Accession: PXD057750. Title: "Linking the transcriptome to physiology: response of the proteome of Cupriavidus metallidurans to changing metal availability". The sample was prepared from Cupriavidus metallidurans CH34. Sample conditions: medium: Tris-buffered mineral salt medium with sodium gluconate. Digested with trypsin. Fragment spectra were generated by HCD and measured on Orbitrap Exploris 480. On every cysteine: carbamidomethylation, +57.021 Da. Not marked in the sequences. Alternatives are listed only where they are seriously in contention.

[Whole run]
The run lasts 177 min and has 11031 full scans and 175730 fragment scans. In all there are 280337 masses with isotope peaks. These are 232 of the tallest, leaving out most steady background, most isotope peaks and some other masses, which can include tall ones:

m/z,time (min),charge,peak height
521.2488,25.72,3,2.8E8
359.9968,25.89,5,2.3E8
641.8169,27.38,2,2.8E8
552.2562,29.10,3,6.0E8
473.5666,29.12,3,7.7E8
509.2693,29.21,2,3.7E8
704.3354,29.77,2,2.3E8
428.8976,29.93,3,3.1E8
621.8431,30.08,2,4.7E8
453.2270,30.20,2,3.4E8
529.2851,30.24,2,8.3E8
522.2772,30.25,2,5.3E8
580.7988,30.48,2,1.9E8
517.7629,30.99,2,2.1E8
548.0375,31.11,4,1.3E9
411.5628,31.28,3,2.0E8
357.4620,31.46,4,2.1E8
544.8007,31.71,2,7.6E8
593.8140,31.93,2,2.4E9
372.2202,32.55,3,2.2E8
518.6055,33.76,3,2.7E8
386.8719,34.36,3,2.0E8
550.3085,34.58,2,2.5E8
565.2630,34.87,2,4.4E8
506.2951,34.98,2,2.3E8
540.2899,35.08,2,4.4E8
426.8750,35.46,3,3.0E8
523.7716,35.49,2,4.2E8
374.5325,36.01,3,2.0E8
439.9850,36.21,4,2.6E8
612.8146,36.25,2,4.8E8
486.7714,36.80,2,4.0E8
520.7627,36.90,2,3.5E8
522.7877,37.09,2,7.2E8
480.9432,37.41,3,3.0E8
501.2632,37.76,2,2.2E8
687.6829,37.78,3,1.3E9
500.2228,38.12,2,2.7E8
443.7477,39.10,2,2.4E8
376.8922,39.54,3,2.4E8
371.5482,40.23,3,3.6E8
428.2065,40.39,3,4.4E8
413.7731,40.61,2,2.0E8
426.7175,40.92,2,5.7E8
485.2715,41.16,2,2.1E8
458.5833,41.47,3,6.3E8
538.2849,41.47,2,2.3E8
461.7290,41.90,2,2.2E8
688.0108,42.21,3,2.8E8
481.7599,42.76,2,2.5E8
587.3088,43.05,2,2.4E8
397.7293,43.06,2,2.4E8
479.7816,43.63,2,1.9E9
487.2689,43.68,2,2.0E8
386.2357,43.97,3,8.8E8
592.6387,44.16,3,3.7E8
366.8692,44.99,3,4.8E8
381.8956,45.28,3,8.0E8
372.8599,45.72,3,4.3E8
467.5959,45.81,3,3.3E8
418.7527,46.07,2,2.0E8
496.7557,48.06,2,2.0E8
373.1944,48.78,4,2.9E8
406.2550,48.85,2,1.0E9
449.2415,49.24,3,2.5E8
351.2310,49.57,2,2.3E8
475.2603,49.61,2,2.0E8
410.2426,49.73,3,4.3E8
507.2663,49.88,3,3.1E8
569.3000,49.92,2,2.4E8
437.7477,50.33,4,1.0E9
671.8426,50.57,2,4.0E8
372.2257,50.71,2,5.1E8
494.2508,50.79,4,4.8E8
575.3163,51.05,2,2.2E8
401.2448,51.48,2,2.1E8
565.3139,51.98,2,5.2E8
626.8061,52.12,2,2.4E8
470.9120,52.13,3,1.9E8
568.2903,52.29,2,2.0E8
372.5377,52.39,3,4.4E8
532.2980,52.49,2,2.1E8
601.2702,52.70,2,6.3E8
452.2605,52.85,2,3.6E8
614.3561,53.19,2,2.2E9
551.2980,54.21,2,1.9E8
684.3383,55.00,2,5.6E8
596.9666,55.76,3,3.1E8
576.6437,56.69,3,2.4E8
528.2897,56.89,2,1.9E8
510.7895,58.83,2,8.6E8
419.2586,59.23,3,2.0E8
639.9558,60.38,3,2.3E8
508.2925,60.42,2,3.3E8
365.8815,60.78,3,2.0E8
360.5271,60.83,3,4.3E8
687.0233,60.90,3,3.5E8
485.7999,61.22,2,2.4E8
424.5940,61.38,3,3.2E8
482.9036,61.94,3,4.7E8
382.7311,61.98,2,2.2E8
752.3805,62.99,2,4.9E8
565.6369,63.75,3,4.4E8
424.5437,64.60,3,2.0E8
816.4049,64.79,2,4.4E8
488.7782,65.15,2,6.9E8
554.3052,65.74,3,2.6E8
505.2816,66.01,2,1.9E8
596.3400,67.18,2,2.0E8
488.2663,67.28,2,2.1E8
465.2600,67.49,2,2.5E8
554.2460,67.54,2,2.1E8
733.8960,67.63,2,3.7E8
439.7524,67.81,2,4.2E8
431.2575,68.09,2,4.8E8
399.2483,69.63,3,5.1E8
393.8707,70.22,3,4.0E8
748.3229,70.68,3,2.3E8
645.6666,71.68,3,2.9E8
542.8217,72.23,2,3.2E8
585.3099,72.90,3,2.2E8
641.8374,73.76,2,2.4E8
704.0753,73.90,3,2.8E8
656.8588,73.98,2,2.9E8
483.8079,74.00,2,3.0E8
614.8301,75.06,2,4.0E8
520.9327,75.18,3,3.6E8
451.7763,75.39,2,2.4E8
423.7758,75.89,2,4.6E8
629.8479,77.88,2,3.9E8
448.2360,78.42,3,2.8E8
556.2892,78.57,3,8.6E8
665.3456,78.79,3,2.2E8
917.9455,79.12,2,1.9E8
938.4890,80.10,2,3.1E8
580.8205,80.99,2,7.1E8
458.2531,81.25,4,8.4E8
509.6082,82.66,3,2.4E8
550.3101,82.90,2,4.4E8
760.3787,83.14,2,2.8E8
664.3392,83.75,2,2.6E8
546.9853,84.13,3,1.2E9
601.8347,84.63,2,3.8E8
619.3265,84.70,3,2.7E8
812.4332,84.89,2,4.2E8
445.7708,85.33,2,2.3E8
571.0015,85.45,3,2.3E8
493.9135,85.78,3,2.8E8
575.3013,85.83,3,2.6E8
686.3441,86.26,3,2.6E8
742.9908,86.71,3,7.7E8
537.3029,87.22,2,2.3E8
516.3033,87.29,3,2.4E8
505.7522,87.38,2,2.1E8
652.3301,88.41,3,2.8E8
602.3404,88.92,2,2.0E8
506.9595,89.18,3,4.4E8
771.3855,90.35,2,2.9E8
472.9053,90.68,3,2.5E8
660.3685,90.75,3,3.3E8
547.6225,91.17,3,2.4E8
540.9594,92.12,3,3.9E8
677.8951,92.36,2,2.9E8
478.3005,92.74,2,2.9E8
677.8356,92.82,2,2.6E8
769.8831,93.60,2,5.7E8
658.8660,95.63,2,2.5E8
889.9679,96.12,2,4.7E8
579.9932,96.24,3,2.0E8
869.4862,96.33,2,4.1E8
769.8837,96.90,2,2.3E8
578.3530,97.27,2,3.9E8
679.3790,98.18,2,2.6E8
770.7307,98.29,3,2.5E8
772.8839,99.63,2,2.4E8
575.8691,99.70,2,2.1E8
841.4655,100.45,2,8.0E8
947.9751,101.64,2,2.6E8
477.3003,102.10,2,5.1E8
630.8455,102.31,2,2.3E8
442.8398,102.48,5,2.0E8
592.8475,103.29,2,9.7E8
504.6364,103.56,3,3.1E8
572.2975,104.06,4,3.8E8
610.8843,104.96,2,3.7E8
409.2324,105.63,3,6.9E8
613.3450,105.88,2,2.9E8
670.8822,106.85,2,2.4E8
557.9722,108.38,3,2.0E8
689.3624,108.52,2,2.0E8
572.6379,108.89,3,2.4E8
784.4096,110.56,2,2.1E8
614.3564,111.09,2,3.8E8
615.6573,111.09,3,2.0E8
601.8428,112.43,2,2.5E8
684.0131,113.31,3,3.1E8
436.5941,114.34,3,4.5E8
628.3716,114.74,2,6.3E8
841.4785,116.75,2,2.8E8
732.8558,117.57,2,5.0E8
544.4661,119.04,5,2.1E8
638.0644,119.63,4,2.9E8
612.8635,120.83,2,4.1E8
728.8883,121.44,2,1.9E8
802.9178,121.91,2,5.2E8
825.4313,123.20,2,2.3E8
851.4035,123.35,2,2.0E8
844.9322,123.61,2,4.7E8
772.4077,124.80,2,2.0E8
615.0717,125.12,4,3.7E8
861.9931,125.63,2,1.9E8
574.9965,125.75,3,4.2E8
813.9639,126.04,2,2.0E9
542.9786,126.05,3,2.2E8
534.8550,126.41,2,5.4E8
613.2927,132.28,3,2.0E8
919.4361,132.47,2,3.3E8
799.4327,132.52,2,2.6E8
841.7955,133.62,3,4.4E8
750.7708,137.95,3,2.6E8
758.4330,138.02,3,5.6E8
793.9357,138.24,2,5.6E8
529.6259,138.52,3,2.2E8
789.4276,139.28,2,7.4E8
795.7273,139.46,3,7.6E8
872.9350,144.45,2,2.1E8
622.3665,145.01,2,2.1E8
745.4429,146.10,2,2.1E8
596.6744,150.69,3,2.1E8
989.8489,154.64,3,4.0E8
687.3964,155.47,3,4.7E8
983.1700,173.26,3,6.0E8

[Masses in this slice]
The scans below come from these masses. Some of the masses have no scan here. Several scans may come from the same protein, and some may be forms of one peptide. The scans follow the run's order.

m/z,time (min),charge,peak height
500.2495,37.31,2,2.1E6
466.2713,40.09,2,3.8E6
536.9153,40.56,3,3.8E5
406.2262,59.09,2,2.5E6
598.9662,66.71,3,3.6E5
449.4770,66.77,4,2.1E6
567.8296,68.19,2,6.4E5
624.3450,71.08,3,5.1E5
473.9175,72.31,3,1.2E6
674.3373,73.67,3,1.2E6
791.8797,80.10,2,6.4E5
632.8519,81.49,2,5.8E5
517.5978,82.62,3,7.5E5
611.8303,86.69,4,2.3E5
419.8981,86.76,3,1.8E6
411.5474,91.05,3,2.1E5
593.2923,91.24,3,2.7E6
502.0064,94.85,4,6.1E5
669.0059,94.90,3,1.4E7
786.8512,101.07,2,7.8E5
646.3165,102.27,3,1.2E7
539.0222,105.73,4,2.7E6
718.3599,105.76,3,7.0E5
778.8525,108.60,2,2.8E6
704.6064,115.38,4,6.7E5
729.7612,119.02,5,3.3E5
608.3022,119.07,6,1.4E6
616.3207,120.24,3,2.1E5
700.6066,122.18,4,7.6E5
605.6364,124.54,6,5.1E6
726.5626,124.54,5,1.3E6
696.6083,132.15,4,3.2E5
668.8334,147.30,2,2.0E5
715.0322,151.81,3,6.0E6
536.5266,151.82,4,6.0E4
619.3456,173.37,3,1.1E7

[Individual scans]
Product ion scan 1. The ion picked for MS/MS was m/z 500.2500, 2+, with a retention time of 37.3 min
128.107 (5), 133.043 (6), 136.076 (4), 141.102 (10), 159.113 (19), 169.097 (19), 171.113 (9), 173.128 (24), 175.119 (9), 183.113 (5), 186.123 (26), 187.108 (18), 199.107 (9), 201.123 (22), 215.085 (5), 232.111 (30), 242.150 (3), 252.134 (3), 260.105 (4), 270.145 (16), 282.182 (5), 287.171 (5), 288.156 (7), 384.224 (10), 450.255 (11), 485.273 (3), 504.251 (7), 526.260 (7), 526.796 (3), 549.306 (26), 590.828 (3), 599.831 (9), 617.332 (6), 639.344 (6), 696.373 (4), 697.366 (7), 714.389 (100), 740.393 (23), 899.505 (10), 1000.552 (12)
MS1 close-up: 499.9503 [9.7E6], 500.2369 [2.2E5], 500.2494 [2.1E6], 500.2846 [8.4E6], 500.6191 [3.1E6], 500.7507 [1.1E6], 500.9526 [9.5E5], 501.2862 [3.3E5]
Match: CVTLSTYR, 0.99
From: 5-carboxymethyl-2-hydroxymuconate isomerase (hpcD, Q1LE31)
Annotation: a2+ = 232.111; y6+ = 740.393; y1+ = 175.119; y4+ = 526.260; a1+ = 133.043; y5+ = 639.344; b2+ = 260.105; immonium Y = 136.076

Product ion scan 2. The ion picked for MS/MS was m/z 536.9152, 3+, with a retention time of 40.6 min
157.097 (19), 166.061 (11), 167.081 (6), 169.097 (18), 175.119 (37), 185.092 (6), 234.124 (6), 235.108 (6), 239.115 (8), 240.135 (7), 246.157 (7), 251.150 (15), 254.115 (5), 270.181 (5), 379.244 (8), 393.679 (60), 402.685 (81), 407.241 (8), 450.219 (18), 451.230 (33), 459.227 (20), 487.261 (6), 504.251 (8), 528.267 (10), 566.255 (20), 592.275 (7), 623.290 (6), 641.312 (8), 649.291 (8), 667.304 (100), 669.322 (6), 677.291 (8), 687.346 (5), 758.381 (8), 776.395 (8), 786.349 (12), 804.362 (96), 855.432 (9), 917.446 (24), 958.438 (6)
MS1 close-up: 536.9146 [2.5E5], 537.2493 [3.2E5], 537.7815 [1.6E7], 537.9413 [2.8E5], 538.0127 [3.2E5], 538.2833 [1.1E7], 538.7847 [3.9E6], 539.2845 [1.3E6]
Match: PSSPGPGAWMHGGSQR, 0.85
From: Alpha/beta hydrolase fold:Thioesterase (Rmet_1133, Q1LPA7)
Annotation: y1+ = 175.119; a2+ = 157.097; y6+ = 641.312; y5+ = 504.251; y11++ = 592.275; y8+ = 958.438; b2+ = 185.092; y6-H2O+ = 623.290; y13++ = 669.322; b2-H2O+ = 167.081; b3-H2O+ = 254.115

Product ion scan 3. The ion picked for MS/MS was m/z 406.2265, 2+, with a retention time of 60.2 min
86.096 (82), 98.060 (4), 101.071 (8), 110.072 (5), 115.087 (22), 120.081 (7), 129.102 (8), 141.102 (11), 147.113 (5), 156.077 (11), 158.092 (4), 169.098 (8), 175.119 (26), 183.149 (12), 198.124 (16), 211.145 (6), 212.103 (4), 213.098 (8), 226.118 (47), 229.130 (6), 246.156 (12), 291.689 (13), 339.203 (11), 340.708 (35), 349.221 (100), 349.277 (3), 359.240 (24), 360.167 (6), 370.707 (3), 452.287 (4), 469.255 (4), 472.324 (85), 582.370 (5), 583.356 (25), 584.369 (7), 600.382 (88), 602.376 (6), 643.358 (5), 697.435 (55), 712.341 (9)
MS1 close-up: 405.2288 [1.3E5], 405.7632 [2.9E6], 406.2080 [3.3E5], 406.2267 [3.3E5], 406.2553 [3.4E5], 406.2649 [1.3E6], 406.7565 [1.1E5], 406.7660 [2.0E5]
Match: APALVFGH, 0.65
From: Alpha/beta hydrolase fold:Thioesterase (Rmet_1133, Q1LPA7), if the peptide is right
Annotation: immonium L/I = 86.096; a2+ = 141.102; y1+ = 156.077; b2+ = 169.098; y2+ = 213.098; immonium F = 120.081; y3+ = 360.167; y6+ = 643.358; immonium H = 110.072; b5+ = 452.287; y7++ = 370.707

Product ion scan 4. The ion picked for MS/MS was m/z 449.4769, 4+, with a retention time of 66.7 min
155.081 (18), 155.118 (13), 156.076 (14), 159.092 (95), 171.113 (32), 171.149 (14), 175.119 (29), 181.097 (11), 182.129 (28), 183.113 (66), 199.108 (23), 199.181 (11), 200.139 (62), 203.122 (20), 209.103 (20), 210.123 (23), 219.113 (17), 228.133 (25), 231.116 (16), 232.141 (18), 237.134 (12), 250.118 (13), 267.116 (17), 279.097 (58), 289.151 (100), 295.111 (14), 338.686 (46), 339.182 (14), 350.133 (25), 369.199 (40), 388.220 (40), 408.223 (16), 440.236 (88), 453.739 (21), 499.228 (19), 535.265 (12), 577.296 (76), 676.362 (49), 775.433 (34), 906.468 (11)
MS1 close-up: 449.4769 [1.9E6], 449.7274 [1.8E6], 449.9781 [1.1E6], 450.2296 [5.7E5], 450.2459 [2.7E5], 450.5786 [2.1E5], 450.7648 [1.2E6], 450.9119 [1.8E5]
Match: QVPTWNYMVVHAHGR, 0.99
From: Negative transcriptional regulator (Rmet_4524, Q1LEN7)
Annotation: y5++ = 289.151; immonium W = 159.092; y4+ = 440.236; y5+ = 577.296; a2+ = 200.139; y6+ = 676.362; y6++ = 338.686; y7++ = 388.220; y3+ = 369.199; y7+ = 775.433; int. PT-CO = 171.113; y1+ = 175.119; b2+ = 228.133; b2-H2O+ = 210.123; int. PT = 199.108; y8++ = 453.739; int. MV-CO = 203.122; int. HA = 209.103; int. PTWN = 499.228; y2+ = 232.141; int. YM-CO = 267.116; b4-H2O+ = 408.223; int. MV = 231.116; int. YM = 295.111; y9++ = 535.265; int. VH = 237.134; int. PT-H2O = 181.097; y8+ = 906.468

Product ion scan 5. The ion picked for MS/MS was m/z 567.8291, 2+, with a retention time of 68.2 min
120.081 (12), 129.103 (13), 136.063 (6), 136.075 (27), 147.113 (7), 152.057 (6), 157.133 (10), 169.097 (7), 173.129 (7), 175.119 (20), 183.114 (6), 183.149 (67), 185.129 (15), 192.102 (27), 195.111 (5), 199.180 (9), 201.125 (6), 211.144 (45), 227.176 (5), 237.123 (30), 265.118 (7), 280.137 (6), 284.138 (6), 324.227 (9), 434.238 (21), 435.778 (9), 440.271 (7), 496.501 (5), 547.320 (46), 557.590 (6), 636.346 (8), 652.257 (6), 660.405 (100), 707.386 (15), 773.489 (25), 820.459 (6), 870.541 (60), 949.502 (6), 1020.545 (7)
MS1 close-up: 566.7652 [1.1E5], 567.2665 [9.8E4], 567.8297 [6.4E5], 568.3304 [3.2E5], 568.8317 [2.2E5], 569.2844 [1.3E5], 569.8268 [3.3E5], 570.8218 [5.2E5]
Match: YTPIIITSAR, 0.99
From: Phosphate regulon transcriptional regulatory protein PhoB (Rmet_1173, Q1LP67)
Annotation: y6+ = 660.405; int. PI-CO = 183.149; y8+ = 870.541; y5+ = 547.320; int. PI = 211.144; a2+ = 237.123; immonium Y = 136.075; y7+ = 773.489; y4+ = 434.238; y1+ = 175.119; int. II-CO = 199.180; int. PII = 324.227; y8++ = 435.778; b2+ = 265.118; int. II = 227.176

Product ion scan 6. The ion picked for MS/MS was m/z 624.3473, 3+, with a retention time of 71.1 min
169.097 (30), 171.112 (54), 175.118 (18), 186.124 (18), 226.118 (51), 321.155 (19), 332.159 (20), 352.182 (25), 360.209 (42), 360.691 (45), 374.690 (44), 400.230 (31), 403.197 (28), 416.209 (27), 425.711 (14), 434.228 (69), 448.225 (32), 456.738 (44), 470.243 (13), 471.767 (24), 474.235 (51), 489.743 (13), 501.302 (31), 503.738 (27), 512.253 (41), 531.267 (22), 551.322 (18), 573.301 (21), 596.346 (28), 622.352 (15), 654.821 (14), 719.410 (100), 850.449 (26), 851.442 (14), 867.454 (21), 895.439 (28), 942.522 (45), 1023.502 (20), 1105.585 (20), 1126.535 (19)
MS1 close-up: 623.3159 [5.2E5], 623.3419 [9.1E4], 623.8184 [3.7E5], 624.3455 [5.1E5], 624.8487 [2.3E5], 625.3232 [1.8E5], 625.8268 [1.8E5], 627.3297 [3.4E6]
Match: VAAPQLSVYPESKPLSGK, 0.60
From: Microcystinase C (Rmet_4481, Q1LET0), if the peptide is right
Annotation: b2+ = 171.112; y9+ = 942.522; y5+ = 501.302; y9++ = 471.767; y10+ = 1105.585; y2-H2O+ = 186.124

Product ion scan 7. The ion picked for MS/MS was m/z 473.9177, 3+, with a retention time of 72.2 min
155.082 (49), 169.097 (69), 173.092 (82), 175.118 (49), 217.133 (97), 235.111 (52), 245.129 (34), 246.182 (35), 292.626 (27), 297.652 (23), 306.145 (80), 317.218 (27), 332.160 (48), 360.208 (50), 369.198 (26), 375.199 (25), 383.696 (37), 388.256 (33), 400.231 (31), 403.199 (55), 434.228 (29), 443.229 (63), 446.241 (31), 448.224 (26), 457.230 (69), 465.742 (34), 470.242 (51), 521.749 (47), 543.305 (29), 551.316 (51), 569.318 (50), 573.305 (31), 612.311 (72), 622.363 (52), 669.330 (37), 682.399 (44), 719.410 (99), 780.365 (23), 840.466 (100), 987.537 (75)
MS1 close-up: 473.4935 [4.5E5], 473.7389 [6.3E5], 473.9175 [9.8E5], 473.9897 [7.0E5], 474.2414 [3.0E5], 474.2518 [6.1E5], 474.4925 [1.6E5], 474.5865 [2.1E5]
Match: TAYPFGTLVTHGR, 0.99
From: Negative transcriptional regulator (Rmet_4524, Q1LEN7)
Annotation: y8+ = 840.466; b2+ = 173.092; int. FGT = 306.145; y9+ = 987.537; int. PFGT = 403.199; y4+ = 470.242; y5+ = 569.318; y1+ = 175.118; b2-H2O+ = 155.082; int. AYP = 332.160; y6+ = 682.399; y3+ = 369.198

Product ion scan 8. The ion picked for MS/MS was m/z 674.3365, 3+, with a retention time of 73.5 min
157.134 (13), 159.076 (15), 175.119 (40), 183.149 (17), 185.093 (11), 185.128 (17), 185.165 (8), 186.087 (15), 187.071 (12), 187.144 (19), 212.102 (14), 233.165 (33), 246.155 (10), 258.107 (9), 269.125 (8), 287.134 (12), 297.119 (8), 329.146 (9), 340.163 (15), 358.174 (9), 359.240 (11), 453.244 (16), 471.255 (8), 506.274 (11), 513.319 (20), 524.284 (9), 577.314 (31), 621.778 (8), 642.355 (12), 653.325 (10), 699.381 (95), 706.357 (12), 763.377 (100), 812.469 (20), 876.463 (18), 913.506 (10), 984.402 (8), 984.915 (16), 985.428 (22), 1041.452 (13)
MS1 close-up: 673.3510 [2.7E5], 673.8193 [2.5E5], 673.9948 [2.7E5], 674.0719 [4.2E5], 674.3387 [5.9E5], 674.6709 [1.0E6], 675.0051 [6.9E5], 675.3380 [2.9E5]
Match: GAGTALAEQGSTTLGEAM(ox)LAR, 0.99
From: Negative transcriptional regulator (Rmet_4524, Q1LEN7)
Annotation: y7+ = 763.377; y7-CH4SO+ = 699.381; y1+ = 175.119; y5+ = 577.314; y8+ = 876.463; int. AL = 185.128; b6-H2O+ = 453.244; int. GT = 159.076; b3+ = 186.087; b5-H2O+ = 340.163; int. AL-CO = 157.134; int. GE = 187.071; y6-CH4SO+ = 642.355; y6+ = 706.357; b4+ = 287.134; y4+ = 506.274; y3+ = 359.240; y2+ = 246.155; y9-CH4SO+ = 913.506; b8-H2O+ = 653.325; b7-H2O+ = 524.284; b5+ = 358.174; int. EQ = 258.107; int. AEQ = 329.146; b4-H2O+ = 269.125; b6+ = 471.255

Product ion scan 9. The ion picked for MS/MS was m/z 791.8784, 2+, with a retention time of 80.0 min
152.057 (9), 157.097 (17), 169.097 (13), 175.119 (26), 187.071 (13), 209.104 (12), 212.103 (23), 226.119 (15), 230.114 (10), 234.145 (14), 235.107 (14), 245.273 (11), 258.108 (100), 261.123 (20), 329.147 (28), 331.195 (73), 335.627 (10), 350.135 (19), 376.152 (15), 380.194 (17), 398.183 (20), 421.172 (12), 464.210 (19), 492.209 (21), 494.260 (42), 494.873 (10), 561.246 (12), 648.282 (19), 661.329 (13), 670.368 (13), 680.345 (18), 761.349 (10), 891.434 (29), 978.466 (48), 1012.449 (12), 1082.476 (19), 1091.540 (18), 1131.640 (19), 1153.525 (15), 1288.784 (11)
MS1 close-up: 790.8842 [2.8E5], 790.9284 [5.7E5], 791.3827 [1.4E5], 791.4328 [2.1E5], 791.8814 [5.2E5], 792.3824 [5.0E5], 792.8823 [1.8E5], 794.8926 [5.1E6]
Match: AADAYISPNWYPSK, 0.99
From: Negative transcriptional regulator (Rmet_4524, Q1LEN7)
Annotation: b3+ = 258.108; y3+ = 331.195; y8+ = 978.466; y4+ = 494.260; y7+ = 891.434; b4+ = 329.147; int. PN = 212.103; b5+ = 492.209; int. PNW = 398.183; int. YP = 261.123; a5+ = 464.210; int. DAY = 350.135; y5+ = 680.345; y9+ = 1091.540; y2+ = 234.145; int. AY = 235.107; int. AD = 187.071; int. ADAY = 421.172; int. PNWY = 561.246; a3+ = 230.114

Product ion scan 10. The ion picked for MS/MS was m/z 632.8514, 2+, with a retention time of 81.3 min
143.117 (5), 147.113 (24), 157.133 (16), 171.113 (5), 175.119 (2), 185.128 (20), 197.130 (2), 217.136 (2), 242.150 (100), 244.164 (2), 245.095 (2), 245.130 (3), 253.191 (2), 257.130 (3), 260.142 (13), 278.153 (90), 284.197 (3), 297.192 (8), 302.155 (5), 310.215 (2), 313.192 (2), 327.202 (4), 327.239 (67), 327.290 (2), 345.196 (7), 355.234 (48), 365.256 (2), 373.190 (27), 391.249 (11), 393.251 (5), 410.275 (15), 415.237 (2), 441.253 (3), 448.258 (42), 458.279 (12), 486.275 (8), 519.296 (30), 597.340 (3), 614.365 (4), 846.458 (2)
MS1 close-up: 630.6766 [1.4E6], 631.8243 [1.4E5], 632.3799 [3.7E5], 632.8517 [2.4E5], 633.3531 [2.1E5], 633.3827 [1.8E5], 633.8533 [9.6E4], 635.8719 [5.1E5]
Match: not identified

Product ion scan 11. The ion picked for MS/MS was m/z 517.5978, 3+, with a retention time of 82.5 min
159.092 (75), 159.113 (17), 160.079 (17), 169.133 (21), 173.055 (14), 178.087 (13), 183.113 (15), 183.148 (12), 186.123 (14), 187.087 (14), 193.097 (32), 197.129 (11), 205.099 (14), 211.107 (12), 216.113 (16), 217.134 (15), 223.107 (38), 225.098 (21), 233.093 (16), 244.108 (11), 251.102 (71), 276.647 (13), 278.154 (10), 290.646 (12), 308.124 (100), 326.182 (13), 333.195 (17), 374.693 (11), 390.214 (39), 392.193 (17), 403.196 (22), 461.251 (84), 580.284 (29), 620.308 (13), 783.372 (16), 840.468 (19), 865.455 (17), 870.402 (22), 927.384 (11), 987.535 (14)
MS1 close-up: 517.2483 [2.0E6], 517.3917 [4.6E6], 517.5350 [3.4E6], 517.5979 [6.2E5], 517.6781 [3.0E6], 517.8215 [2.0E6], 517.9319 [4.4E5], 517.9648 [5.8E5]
Match: MTAYPFGTLVTHGR, 0.50
From: Negative transcriptional regulator (Rmet_4524, Q1LEN7), if the peptide is right
Annotation: y8+ = 840.468; y6-NH3++ = 333.195; b2+ = 233.093; y9+ = 987.535; a2+ = 205.099; y5-NH3++ = 276.647

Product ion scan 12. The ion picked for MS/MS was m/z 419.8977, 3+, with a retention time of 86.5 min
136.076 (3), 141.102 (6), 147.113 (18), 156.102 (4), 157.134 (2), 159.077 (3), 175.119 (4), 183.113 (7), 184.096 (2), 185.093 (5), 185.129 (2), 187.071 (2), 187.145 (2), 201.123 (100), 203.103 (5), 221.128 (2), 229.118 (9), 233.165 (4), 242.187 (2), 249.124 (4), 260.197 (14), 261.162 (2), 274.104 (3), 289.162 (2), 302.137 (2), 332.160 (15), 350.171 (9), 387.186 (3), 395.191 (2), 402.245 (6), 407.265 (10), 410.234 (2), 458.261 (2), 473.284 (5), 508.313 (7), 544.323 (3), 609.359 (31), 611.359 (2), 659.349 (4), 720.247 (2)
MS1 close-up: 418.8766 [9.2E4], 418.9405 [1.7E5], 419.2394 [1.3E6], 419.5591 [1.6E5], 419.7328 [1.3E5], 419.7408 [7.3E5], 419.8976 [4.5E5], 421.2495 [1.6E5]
Match: VSDALLDAALNR, 0.90
From: Alpha/beta hydrolase fold:Thioesterase (Rmet_1133, Q1LPA7)
Annotation: y3+ = 402.245; y4+ = 473.284; y1+ = 175.119; y6+ = 659.349; y5+ = 544.323; y2+ = 289.162; b3+ = 302.137

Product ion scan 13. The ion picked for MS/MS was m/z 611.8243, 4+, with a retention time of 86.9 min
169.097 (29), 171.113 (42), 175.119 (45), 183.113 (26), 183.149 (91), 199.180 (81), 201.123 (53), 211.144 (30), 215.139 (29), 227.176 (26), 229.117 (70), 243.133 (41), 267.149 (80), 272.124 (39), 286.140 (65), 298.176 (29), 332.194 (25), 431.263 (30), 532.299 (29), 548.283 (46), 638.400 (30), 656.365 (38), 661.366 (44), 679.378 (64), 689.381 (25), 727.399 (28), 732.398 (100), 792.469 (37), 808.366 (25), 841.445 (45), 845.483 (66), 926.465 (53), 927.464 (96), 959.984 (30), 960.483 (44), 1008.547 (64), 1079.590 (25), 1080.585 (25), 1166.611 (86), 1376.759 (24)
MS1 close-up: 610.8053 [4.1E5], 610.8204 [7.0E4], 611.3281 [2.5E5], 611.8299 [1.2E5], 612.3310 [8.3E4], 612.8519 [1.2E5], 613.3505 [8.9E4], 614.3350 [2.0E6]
Match: unknown

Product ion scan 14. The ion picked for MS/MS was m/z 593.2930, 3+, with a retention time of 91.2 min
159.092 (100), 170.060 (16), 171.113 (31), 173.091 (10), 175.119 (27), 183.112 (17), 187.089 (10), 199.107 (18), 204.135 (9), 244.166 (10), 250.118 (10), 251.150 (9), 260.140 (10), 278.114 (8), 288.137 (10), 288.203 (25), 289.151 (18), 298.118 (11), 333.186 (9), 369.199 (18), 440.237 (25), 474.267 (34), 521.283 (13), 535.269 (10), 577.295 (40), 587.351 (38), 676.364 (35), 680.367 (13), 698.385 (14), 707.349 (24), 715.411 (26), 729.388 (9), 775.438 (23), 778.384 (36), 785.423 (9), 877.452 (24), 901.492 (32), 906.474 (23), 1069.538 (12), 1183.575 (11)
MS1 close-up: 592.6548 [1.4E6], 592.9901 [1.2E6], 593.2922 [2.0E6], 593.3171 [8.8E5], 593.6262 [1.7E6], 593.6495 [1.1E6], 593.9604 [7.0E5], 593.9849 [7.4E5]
Against scan 4, the neutral mass is about 17.02 Da lighter. Recurring here: that scan's y3+, y4+, y5+, y5++, y6+, y7+, y8+ and y9++.
Match: (pyro)-QVPTWNYMVVHAHGR, 0.99
From: Negative transcriptional regulator (Rmet_4524, Q1LEN7)
Annotation: immonium W = 159.092; y5+ = 577.295; y6+ = 676.364; int. PT-CO = 171.113; y1+ = 175.119; y4+ = 440.237; y8+ = 906.474; y7+ = 775.438; y3+ = 369.199; y5++ = 289.151; int. PT = 199.107; a2+ = 183.112; y9+ = 1069.538; y10+ = 1183.575; y9++ = 535.269; int. NY-CO = 250.118; int. TW = 288.137; int. TW-CO = 260.140; int. NY = 278.114

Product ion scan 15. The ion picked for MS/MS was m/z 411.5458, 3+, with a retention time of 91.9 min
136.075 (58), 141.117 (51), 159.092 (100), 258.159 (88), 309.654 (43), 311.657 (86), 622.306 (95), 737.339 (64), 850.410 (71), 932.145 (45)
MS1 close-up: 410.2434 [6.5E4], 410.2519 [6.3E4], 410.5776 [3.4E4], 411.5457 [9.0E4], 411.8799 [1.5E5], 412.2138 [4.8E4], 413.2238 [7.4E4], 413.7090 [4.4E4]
Match: no reliable match

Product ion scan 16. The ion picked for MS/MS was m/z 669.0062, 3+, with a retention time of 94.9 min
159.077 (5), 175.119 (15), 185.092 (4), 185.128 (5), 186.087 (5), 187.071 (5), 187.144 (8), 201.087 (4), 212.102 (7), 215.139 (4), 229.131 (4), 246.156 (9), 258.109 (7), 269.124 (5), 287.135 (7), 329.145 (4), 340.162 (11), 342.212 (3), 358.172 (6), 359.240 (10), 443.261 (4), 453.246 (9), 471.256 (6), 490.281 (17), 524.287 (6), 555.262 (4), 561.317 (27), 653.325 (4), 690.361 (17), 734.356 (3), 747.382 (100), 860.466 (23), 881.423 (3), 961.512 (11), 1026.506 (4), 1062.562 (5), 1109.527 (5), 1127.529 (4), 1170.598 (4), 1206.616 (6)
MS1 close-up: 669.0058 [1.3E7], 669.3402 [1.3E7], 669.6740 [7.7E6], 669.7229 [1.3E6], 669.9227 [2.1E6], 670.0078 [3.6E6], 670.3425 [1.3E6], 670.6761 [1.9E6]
Against scan 8, this peptide measures about 15.99 Da lighter. Recurring here: that scan's b3+, b4+, b5+, b6+, y1+, y2+ and y3+. Shifted by that mass: scan 8's y4+ to 490.281, y5+ to 561.317, y6+ to 690.361, y7+ to 747.382, y8+ to 860.466.
Match: GAGTALAEQGSTTLGEAMLAR, 0.99
From: Negative transcriptional regulator (Rmet_4524, Q1LEN7)
Annotation: y7+ = 747.382; y5+ = 561.317; y8+ = 860.466; y4+ = 490.281; y6+ = 690.361; y1+ = 175.119; y9+ = 961.512; b5-H2O+ = 340.162; y3+ = 359.240; b6-H2O+ = 453.246; y2+ = 246.156; int. TL-CO = 187.144; b4+ = 287.135; int. EQ = 258.109; b6+ = 471.256; b5+ = 358.172; b7-H2O+ = 524.287; y12+ = 1206.616; int. GE = 187.071; b3+ = 186.087; int. GT = 159.077; y10+ = 1062.562; int. AL = 185.128; b4-H2O+ = 269.124; b8-H2O+ = 653.325; int. AEQ = 329.145; int. TL = 215.139; b13-H2O+ = 1127.529; int. AE = 201.087; y2-NH3+ = 229.131; a6+ = 443.261; y3-NH3+ = 342.212

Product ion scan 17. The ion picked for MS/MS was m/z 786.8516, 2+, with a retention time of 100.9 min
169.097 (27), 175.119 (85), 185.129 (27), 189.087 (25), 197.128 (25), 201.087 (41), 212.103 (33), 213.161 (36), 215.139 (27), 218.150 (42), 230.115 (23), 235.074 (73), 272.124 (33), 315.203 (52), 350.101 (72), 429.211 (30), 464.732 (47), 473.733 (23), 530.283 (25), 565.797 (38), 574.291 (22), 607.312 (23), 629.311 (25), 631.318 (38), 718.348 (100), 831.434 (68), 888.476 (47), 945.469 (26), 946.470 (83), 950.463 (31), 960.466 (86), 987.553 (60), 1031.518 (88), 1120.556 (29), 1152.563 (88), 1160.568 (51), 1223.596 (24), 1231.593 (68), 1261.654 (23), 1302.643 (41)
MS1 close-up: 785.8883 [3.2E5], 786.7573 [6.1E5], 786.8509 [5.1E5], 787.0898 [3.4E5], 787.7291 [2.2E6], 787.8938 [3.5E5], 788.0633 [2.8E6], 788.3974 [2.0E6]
Match: M(ox)SDAPSDFVDTMLK, 0.90
From: Negative transcriptional regulator (Rmet_4524, Q1LEN7)
Annotation: y10+ = 1152.563; b2+ = 235.074; b3+ = 350.101; y8-H2O+ = 950.463; y11+ = 1223.596; y5+ = 607.312
Another precursor seems to contribute: M(ox)NKGELVSAIAAEAELSNAAAER (3+), giving y1+ = 175.119; y6+ = 631.318; y7+ = 718.348; y8+ = 831.434; b9+ = 946.470; y12+ = 1231.593

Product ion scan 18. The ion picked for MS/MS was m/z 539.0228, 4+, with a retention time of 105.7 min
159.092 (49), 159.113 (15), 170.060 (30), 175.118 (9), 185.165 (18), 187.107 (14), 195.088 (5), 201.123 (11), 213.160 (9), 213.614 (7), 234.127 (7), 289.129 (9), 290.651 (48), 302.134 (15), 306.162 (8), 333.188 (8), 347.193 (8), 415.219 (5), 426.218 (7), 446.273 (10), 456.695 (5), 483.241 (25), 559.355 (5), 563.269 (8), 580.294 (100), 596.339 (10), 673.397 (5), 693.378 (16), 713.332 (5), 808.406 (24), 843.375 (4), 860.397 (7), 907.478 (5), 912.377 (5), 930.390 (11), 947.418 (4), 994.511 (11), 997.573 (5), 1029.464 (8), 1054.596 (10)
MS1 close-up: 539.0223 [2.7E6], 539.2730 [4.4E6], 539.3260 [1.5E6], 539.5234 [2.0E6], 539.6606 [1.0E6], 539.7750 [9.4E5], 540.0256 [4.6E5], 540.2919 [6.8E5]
Match: WFANHGFSVLSVDLPGHNR, 0.99
From: Alpha/beta hydrolase fold:Thioesterase (Rmet_1133, Q1LPA7)
Annotation: y5+ = 580.294; immonium W = 159.092; y5++ = 290.651; y4+ = 483.241; y7+ = 808.406; y6+ = 693.378; int. SV-CO = 159.113; int. SVD = 302.134; int. SV = 187.107; int. LS = 201.123; y9+ = 994.511; b8-NH3+ = 930.390; y1+ = 175.118; y6++ = 347.193; b9-NH3+ = 1029.464; y5-NH3+ = 563.269; a2+ = 306.162; y3+ = 426.218; y3++ = 213.614; int. HG = 195.088; y8+ = 907.478; int. LSVD = 415.219; b8+ = 947.418
Another precursor seems to contribute: VLVLHGPNLNLLGTR (3+), giving b2+ = 213.160; y3+ = 333.188; y4+ = 446.273; y5+ = 559.355; y6+ = 673.397; y9+ = 997.573; y10+ = 1054.596

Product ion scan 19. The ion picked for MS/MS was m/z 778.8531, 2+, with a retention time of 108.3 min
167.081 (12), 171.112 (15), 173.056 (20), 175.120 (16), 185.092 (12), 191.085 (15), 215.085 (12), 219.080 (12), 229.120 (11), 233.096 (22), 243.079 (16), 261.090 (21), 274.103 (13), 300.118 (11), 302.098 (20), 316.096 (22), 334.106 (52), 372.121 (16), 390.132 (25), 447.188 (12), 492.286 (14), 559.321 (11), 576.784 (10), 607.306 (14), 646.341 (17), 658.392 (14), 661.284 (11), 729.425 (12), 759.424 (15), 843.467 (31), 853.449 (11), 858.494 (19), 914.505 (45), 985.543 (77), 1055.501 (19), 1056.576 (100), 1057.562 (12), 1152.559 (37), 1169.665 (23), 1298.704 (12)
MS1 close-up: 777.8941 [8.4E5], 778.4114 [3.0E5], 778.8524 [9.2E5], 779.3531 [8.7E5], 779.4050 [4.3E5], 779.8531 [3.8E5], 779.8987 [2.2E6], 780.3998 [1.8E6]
Relative to scan 17, the neutral mass is about 16.00 Da lighter. Shared peaks include scan 17's y5+ and y10+. Moved by the same mass: that scan's b2+ to 219.080, b3+ to 334.106.
Match: MSDAPSDFVDTMLK, 0.99
From: Negative transcriptional regulator (Rmet_4524, Q1LEN7)
Annotation: b3+ = 334.106; y10+ = 1152.559; b3-H2O+ = 316.096; y9+ = 1055.501; a2+ = 191.085; y5+ = 607.306; y4+ = 492.286; int. SDA = 274.103; b2+ = 219.080; int. PSDF = 447.188; int. PSD = 300.118; y7+ = 853.449; int. PSDFVD = 661.284; y10++ = 576.784

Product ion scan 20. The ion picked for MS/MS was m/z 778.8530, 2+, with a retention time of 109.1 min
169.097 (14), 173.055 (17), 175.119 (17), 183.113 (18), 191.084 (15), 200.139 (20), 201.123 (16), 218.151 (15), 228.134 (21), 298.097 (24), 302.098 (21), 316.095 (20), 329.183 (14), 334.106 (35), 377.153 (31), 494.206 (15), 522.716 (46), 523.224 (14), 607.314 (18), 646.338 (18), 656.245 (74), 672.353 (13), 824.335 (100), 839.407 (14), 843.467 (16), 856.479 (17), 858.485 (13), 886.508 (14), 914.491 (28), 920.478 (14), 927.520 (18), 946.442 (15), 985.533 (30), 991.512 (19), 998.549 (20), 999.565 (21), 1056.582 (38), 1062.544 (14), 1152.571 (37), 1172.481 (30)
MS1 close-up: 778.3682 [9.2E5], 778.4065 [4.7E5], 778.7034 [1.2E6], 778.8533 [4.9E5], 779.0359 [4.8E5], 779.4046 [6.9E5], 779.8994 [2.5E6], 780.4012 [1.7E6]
Same precursor as scan 19. Shared peaks include scan 19's b3+, y5+ and y10+.
Match: MSDAPSDFVDTMLK, 0.60
From: Negative transcriptional regulator (Rmet_4524, Q1LEN7), if the peptide is right
Annotation: y10+ = 1152.571; b3+ = 334.106; b3-H2O+ = 316.095; y5+ = 607.314; a2+ = 191.084
Another precursor seems to contribute: HCTAADPAYGAGVAAAIEM(ox)IEAK (3+), giving y2+ = 218.151; b2+ = 298.097; b6+ = 656.245; b8+ = 824.335; y8+ = 920.478; y9+ = 991.512; y10+ = 1062.544; b12+ = 1172.481

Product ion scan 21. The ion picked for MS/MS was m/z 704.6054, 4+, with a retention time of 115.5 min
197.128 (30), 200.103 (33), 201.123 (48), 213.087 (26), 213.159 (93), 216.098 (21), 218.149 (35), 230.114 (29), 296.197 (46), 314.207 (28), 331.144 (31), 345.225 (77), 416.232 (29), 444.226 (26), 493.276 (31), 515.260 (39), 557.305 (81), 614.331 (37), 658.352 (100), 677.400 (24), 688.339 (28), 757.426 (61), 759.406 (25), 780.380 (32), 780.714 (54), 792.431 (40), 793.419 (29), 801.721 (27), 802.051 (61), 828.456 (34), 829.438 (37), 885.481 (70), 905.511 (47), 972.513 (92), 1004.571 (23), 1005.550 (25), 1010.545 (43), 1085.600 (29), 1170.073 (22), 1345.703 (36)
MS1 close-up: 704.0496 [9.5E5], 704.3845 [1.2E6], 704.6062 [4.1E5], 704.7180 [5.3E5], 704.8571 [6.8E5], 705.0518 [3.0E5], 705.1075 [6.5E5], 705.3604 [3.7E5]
Match: IVTVPSGHAM(ox)M(ox)GEKPDEVLDALAGFAK, 0.90
From: Alpha/beta hydrolase fold:Thioesterase (Rmet_1133, Q1LPA7)
Annotation: b2+ = 213.159; y23+++ isotope = 802.051; y2-NH3+ = 201.123; y9+ = 905.511; b3-H2O+ = 296.197; y8+ = 792.431; y13+ = 1345.703; y2+ = 218.149; y5+ = 493.276; y15-NH3++ = 793.419; b3+ = 314.207; y23+++ = 801.721; y7+ = 677.400; y10+ = 1004.571
Another precursor seems to contribute: AGAMLAVQSPVLSGAVTPDGIR (3+), giving b3+ = 200.103; b4+ = 331.144; y3+ = 345.225; b5+ = 444.226; y5+ = 557.305; b7+ = 614.331; y6+ = 658.352; y7+ = 757.426; y8+ = 828.456; y9+ = 885.481; y10+ = 972.513; y11+ = 1085.600

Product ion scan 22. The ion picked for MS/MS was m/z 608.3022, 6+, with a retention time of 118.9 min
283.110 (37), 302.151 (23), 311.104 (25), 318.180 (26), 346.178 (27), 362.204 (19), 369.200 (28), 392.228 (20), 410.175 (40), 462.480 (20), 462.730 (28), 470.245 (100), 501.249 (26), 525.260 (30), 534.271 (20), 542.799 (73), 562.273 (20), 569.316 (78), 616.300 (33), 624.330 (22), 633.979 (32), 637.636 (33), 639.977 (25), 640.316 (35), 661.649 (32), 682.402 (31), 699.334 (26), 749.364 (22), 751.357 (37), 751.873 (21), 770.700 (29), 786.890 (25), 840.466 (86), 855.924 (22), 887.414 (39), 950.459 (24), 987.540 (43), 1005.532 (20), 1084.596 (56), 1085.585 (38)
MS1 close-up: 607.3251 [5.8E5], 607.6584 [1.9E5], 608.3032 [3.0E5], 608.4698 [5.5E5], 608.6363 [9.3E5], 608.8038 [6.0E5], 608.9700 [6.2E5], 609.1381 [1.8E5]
Relative to scan 7, this peptide measures about 2225.04 Da heavier. Shared peaks include that scan's y3+, y4+, y5+, y6+, y8+ and y9+.
Match: M(ox)YVPAHFEESRPEALHALMTAYPFGTLVTHGR, 0.90
From: Negative transcriptional regulator (Rmet_4524, Q1LEN7)
Annotation: y4+ = 470.245; y8+ = 840.466; y5+ = 569.316; y10++ = 542.799; y10+ = 1084.596; y9+ = 987.540; b3+ = 410.175; b15++ = 887.414; a2+ = 283.110; b16+++ = 637.636; y6+ = 682.402; y3+ = 369.200; b3-CH4SO+ = 346.178; b2+ = 311.104; int. PFG = 302.151; y11++ = 624.330; y7++ = 392.228; y10+++ = 362.204

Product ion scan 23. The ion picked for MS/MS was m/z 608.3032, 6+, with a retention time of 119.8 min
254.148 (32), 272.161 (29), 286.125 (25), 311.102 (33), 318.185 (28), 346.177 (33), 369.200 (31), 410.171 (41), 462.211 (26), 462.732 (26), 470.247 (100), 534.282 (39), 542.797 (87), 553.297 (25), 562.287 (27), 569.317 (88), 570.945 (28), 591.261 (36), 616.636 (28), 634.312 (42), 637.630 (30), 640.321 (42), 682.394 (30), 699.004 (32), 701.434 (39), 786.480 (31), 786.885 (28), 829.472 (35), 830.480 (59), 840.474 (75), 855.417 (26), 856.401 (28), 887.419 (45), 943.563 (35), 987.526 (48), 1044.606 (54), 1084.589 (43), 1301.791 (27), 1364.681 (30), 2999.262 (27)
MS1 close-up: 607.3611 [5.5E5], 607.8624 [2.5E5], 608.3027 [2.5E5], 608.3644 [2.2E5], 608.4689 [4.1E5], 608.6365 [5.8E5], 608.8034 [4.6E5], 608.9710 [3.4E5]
Same precursor as scan 22. The peaks in common include scan 22's y3+, y4+, y5+, y6+, y8+, y9+, y10+ and y10++.
Match: M(ox)YVPAHFEESRPEALHALMTAYPFGTLVTHGR, 0.90
From: Negative transcriptional regulator (Rmet_4524, Q1LEN7)
Annotation: y4+ = 470.247; y5+ = 569.317; y10++ = 542.797; y8+ = 840.474; y9+ = 987.526; b15++ = 887.419; y10+ = 1084.589; b3+ = 410.171; y10-NH3++ = 534.282; b2+ = 311.102; b3-CH4SO+ = 346.177; int. GTL-H2O = 254.148; b18+++ = 699.004; y3+ = 369.200; y6+ = 682.394; b16+++ = 637.630; int. GTL = 272.161

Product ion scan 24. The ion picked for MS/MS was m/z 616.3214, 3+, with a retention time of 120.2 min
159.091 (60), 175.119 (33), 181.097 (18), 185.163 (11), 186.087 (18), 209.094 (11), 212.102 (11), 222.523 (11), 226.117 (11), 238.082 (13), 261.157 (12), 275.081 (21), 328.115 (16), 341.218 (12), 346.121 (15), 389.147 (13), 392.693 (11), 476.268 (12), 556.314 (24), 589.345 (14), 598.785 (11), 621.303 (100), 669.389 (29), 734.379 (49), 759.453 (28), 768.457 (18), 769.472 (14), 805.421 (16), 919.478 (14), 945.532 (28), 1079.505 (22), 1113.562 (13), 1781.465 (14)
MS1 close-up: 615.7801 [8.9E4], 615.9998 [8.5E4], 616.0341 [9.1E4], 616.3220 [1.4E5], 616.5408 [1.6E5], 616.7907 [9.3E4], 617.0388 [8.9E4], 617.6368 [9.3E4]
Match: KELGQLVCNAISEMVR, 0.99
From: 5-carboxymethyl-2-hydroxymuconate isomerase (hpcD, Q1LE31)
Annotation: y5+ = 621.303; y6+ = 734.379; y1+ = 175.119; b6+ = 669.389; b5+ = 556.314; y9+ = 1079.505; int. CN = 275.081; int. GQ = 186.087; b7+ = 768.457; y7+ = 805.421; y8+ = 919.478; b10+ = 1113.562; int. QLV = 341.218

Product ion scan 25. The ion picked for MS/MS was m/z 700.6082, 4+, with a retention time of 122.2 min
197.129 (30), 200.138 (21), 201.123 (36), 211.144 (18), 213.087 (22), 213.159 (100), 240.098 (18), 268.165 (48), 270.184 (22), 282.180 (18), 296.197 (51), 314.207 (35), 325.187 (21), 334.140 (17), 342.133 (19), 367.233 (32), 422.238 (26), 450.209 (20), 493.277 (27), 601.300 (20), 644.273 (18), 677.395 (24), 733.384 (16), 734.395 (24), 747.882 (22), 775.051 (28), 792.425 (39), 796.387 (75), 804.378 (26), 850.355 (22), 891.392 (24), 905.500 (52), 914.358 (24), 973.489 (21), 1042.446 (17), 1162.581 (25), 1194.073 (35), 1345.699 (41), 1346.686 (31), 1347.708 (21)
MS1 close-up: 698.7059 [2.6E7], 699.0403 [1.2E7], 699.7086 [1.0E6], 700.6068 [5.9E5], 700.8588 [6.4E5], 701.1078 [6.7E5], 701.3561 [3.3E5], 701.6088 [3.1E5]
Match: IVTVPSGHAM(ox)MGEKPDEVLDALAGFAK, 0.50; alternatively IVTVPSGHAMM(ox)GEKPDEVLDALAGFAK, 0.40
Localization is not certain.
From: Alpha/beta hydrolase fold:Thioesterase (Rmet_1133, Q1LPA7)
Annotation (best match): b2+ = 213.159; y23+++ = 796.387; y9+ = 905.500; b3-H2O+ = 296.197; y13+ = 1345.699; y8+ = 792.425; y2-NH3+ = 201.123; y23++ = 1194.073; b3+ = 314.207; int. VP = 197.129; y5+ = 493.277; y4+ = 422.238; y7+ = 677.395; int. PD = 213.087; y2-H2O+ = 200.138; int. PSGHA = 450.209

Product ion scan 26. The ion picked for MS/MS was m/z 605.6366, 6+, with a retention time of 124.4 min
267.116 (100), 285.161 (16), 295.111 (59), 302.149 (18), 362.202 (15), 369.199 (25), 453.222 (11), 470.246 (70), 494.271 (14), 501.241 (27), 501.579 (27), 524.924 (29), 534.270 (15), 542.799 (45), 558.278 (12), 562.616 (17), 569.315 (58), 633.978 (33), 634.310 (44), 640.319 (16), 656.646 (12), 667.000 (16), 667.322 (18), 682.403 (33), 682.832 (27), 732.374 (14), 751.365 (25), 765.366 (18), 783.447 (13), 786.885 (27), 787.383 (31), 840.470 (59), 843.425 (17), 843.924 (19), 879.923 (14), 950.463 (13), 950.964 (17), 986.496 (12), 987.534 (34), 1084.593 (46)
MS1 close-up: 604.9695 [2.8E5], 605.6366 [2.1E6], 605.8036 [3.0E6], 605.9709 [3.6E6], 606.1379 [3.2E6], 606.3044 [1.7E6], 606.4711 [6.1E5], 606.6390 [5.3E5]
Compared with scan 22, the neutral mass is about 15.99 Da lighter. Recurring here: that scan's y4+, y5+, y6+, y8+, y9+, y10+, y10++ and y10+++. Shifted by that mass: that scan's b2+ to 295.111.
Match: MYVPAHFEESRPEALHALMTAYPFGTLVTHGR, 0.90
From: Negative transcriptional regulator (Rmet_4524, Q1LEN7)
Annotation: a2+ = 267.116; y4+ = 470.246; y8+ = 840.470; b2+ = 295.111; y5+ = 569.315; y10+ = 1084.593; y10++ = 542.799; y9+ = 987.534; y6+ = 682.403; y3+ = 369.199; int. PFG = 302.149; y5++ = 285.161; y10+++ = 362.202; y9++ = 494.271; y7+ = 783.447; y4-NH3+ = 453.222

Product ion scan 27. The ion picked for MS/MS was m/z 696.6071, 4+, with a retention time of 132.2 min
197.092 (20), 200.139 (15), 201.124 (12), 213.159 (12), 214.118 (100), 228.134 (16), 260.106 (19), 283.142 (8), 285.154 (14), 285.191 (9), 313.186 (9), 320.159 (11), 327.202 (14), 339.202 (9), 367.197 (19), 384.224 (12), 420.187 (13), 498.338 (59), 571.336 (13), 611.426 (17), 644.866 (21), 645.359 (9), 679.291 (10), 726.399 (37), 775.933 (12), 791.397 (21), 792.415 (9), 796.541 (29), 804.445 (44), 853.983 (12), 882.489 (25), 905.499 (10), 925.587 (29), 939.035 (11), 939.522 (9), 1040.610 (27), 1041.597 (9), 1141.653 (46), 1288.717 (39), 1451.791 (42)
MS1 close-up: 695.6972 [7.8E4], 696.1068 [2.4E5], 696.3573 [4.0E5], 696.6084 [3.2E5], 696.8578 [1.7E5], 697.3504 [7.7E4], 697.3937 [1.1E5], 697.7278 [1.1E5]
Against scan 21, this peptide measures about 31.99 Da lighter. The peaks in common include that scan's b2+, y8+ and y9+.
Match: IVTVPSGHAMMGEKPDEVLDALAGFAK, 0.60
From: Alpha/beta hydrolase fold:Thioesterase (Rmet_1133, Q1LPA7), if the peptide is right
Annotation: y2-H2O+ = 200.139; y2-NH3+ = 201.124; b2+ = 213.159; y9+ = 905.499; y7++ = 339.202; y8+ = 792.415
Another precursor seems to contribute: VNLGVGVYFTDEGKIPLLR (3+), giving b2+ = 214.118; b3+ = 327.202; b4+ = 384.224; y4+ = 498.338; y5+ = 611.426; y7+ = 796.541; y8+ = 925.587; y9+ = 1040.610; y10+ = 1141.653; y12+ = 1451.791

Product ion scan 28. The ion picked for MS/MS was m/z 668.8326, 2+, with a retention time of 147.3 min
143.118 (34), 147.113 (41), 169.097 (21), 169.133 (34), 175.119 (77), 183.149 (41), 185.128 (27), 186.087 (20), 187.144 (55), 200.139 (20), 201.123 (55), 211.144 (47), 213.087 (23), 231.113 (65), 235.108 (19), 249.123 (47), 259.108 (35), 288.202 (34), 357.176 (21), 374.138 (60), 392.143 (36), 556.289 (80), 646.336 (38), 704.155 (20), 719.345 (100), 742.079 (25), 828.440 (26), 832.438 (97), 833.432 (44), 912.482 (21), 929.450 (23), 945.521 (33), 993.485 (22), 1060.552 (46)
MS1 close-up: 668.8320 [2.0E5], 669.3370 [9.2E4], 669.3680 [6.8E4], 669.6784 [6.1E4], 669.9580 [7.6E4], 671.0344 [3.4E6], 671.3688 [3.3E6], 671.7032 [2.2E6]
Match: EFDLLYYFAR, 0.99
From: Phosphate regulon transcriptional regulatory protein PhoB (Rmet_1173, Q1LP67)
Annotation: y5+ = 719.345; y6+ = 832.438; y4+ = 556.289; y1+ = 175.119; b3-H2O+ = 374.138; a2+ = 249.123; y8+ = 1060.552; b3+ = 392.143; b2-H2O+ = 259.108; y7+ = 945.521

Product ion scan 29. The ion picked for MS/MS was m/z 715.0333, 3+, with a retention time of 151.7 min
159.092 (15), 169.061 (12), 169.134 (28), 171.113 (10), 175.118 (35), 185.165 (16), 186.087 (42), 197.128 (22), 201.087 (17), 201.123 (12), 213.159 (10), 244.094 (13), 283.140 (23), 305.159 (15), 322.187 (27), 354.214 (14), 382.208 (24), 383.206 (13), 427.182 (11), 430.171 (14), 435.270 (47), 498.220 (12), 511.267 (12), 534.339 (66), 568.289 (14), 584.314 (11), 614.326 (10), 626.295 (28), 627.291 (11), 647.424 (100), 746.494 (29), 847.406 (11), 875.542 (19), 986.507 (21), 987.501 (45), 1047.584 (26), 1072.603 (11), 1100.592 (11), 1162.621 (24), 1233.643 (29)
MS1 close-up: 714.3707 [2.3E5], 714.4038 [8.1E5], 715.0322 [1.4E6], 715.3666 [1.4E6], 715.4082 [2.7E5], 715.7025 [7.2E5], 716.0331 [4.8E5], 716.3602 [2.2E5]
Match: ANPVWQDVADGDEVLVIFR, 0.99
From: Negative transcriptional regulator (Rmet_4524, Q1LEN7)
Annotation: y5+ = 647.424; y4+ = 534.339; y3+ = 435.270; b2+ = 186.087; y1+ = 175.118; y6+ = 746.494; y11+ = 1233.643; int. PVWQD = 626.295; int. PV-CO = 169.134; y2+ = 322.187; y9+ = 1047.584; y10+ = 1162.621; b4+ = 382.208; b3+ = 283.140; int. PV = 197.128; y7+ = 875.542; int. VL-CO = 185.165; immonium W = 159.092; y2-NH3+ = 305.159; int. WQD = 430.171; b5+ = 568.289; a4+ = 354.214; int. PVW = 383.206; int. QD = 244.094; int. PVWQ = 511.267; b2-NH3+ = 169.061; int. VL = 213.159; int. VA = 171.113

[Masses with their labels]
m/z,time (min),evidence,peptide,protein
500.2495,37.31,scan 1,CVTLSTYR,hpcD
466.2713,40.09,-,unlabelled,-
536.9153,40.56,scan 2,PSSPGPGAWMHGGSQR,Alpha/beta hydrolase fold:Thioesterase (Q1LPA7)
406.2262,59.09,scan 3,APALVFGH (uncertain),"Alpha/beta hydrolase fold:Thioesterase (Q1LPA7), if the peptide is right"
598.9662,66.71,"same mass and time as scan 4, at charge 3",QVPTWNYMVVHAHGR,Negative transcriptional regulator (Q1LEN7)
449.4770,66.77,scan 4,QVPTWNYMVVHAHGR,Negative transcriptional regulator (Q1LEN7)
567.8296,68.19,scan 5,YTPIIITSAR,Phosphate regulon transcriptional regulatory protein PhoB (Q1LP67)
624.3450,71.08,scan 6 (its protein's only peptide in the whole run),VAAPQLSVYPESKPLSGK (uncertain),"Microcystinase C (Q1LET0), if the peptide is right (rests on one peptide)"
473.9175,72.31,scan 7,TAYPFGTLVTHGR,Negative transcriptional regulator (Q1LEN7)
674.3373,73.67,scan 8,GAGTALAEQGSTTLGEAM(ox)LAR,Negative transcriptional regulator (Q1LEN7)
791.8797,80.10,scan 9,AADAYISPNWYPSK,Negative transcriptional regulator (Q1LEN7)
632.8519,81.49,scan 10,unlabelled,-
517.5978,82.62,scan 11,MTAYPFGTLVTHGR (only a guess),"Negative transcriptional regulator (Q1LEN7), if the peptide is right"
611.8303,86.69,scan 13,unlabelled,-
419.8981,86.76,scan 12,VSDALLDAALNR,Alpha/beta hydrolase fold:Thioesterase (Q1LPA7)
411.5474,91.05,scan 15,unlabelled,-
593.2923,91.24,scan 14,(pyro)-QVPTWNYMVVHAHGR,Negative transcriptional regulator (Q1LEN7)
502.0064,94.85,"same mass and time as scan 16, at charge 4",GAGTALAEQGSTTLGEAMLAR,Negative transcriptional regulator (Q1LEN7)
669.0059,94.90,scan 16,GAGTALAEQGSTTLGEAMLAR,Negative transcriptional regulator (Q1LEN7)
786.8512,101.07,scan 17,M(ox)SDAPSDFVDTMLK,Negative transcriptional regulator (Q1LEN7)
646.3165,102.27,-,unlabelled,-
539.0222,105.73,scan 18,WFANHGFSVLSVDLPGHNR,Alpha/beta hydrolase fold:Thioesterase (Q1LPA7)
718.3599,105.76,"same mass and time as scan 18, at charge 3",WFANHGFSVLSVDLPGHNR,Alpha/beta hydrolase fold:Thioesterase (Q1LPA7)
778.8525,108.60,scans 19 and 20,MSDAPSDFVDTMLK,Negative transcriptional regulator (Q1LEN7)
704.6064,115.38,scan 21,IVTVPSGHAM(ox)M(ox)GEKPDEVLDALAGFAK,Alpha/beta hydrolase fold:Thioesterase (Q1LPA7)
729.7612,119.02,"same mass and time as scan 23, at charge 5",M(ox)YVPAHFEESRPEALHALMTAYPFGTLVTHGR,Negative transcriptional regulator (Q1LEN7)
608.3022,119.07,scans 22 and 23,M(ox)YVPAHFEESRPEALHALMTAYPFGTLVTHGR,Negative transcriptional regulator (Q1LEN7)
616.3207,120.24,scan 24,KELGQLVCNAISEMVR,hpcD
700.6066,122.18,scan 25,IVTVPSGHAM(ox)MGEKPDEVLDALAGFAK (site uncertain),Alpha/beta hydrolase fold:Thioesterase (Q1LPA7)
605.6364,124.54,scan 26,MYVPAHFEESRPEALHALMTAYPFGTLVTHGR,Negative transcriptional regulator (Q1LEN7)
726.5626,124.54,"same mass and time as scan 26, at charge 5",MYVPAHFEESRPEALHALMTAYPFGTLVTHGR,Negative transcriptional regulator (Q1LEN7)
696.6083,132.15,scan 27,IVTVPSGHAMMGEKPDEVLDALAGFAK (uncertain),"Alpha/beta hydrolase fold:Thioesterase (Q1LPA7), if the peptide is right"
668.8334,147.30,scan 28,EFDLLYYFAR,Phosphate regulon transcriptional regulatory protein PhoB (Q1LP67)
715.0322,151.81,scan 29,ANPVWQDVADGDEVLVIFR,Negative transcriptional regulator (Q1LEN7)
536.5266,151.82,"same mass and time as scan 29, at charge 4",ANPVWQDVADGDEVLVIFR,Negative transcriptional regulator (Q1LEN7)
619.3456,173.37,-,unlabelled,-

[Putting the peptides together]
- Scans 1 and 24: 2 peptides of 5-carboxymethyl-2-hydroxymuconate isomerase (hpcD, Q1LE31). These scans cover residues 66-73 and 100-115 of its 144 residues.
- Scans 2, 12, 18, 21 and 25: 4 peptides of Alpha/beta hydrolase fold:Thioesterase (Rmet_1133, Q1LPA7). These scans cover residues 45-63, 129-140, 160-175 and 242-268 of its 271 residues. Scans 3 and 27 may belong here too.
- Scans 4, 7, 8, 9, 14, 16, 17, 19, 22, 23, 26 and 29: 7 peptides of Negative transcriptional regulator (Rmet_4524, Q1LEN7). These scans cover residues 1-32, 61-93, 99-113, 144-157 and 186-206 of its 216 residues. Scans 11 and 20 may belong here too.
- Scans 5 and 28: 2 peptides of Phosphate regulon transcriptional regulatory protein PhoB (Rmet_1173, Q1LP67). These scans cover residues 95-104 and 183-192 of its 266 residues.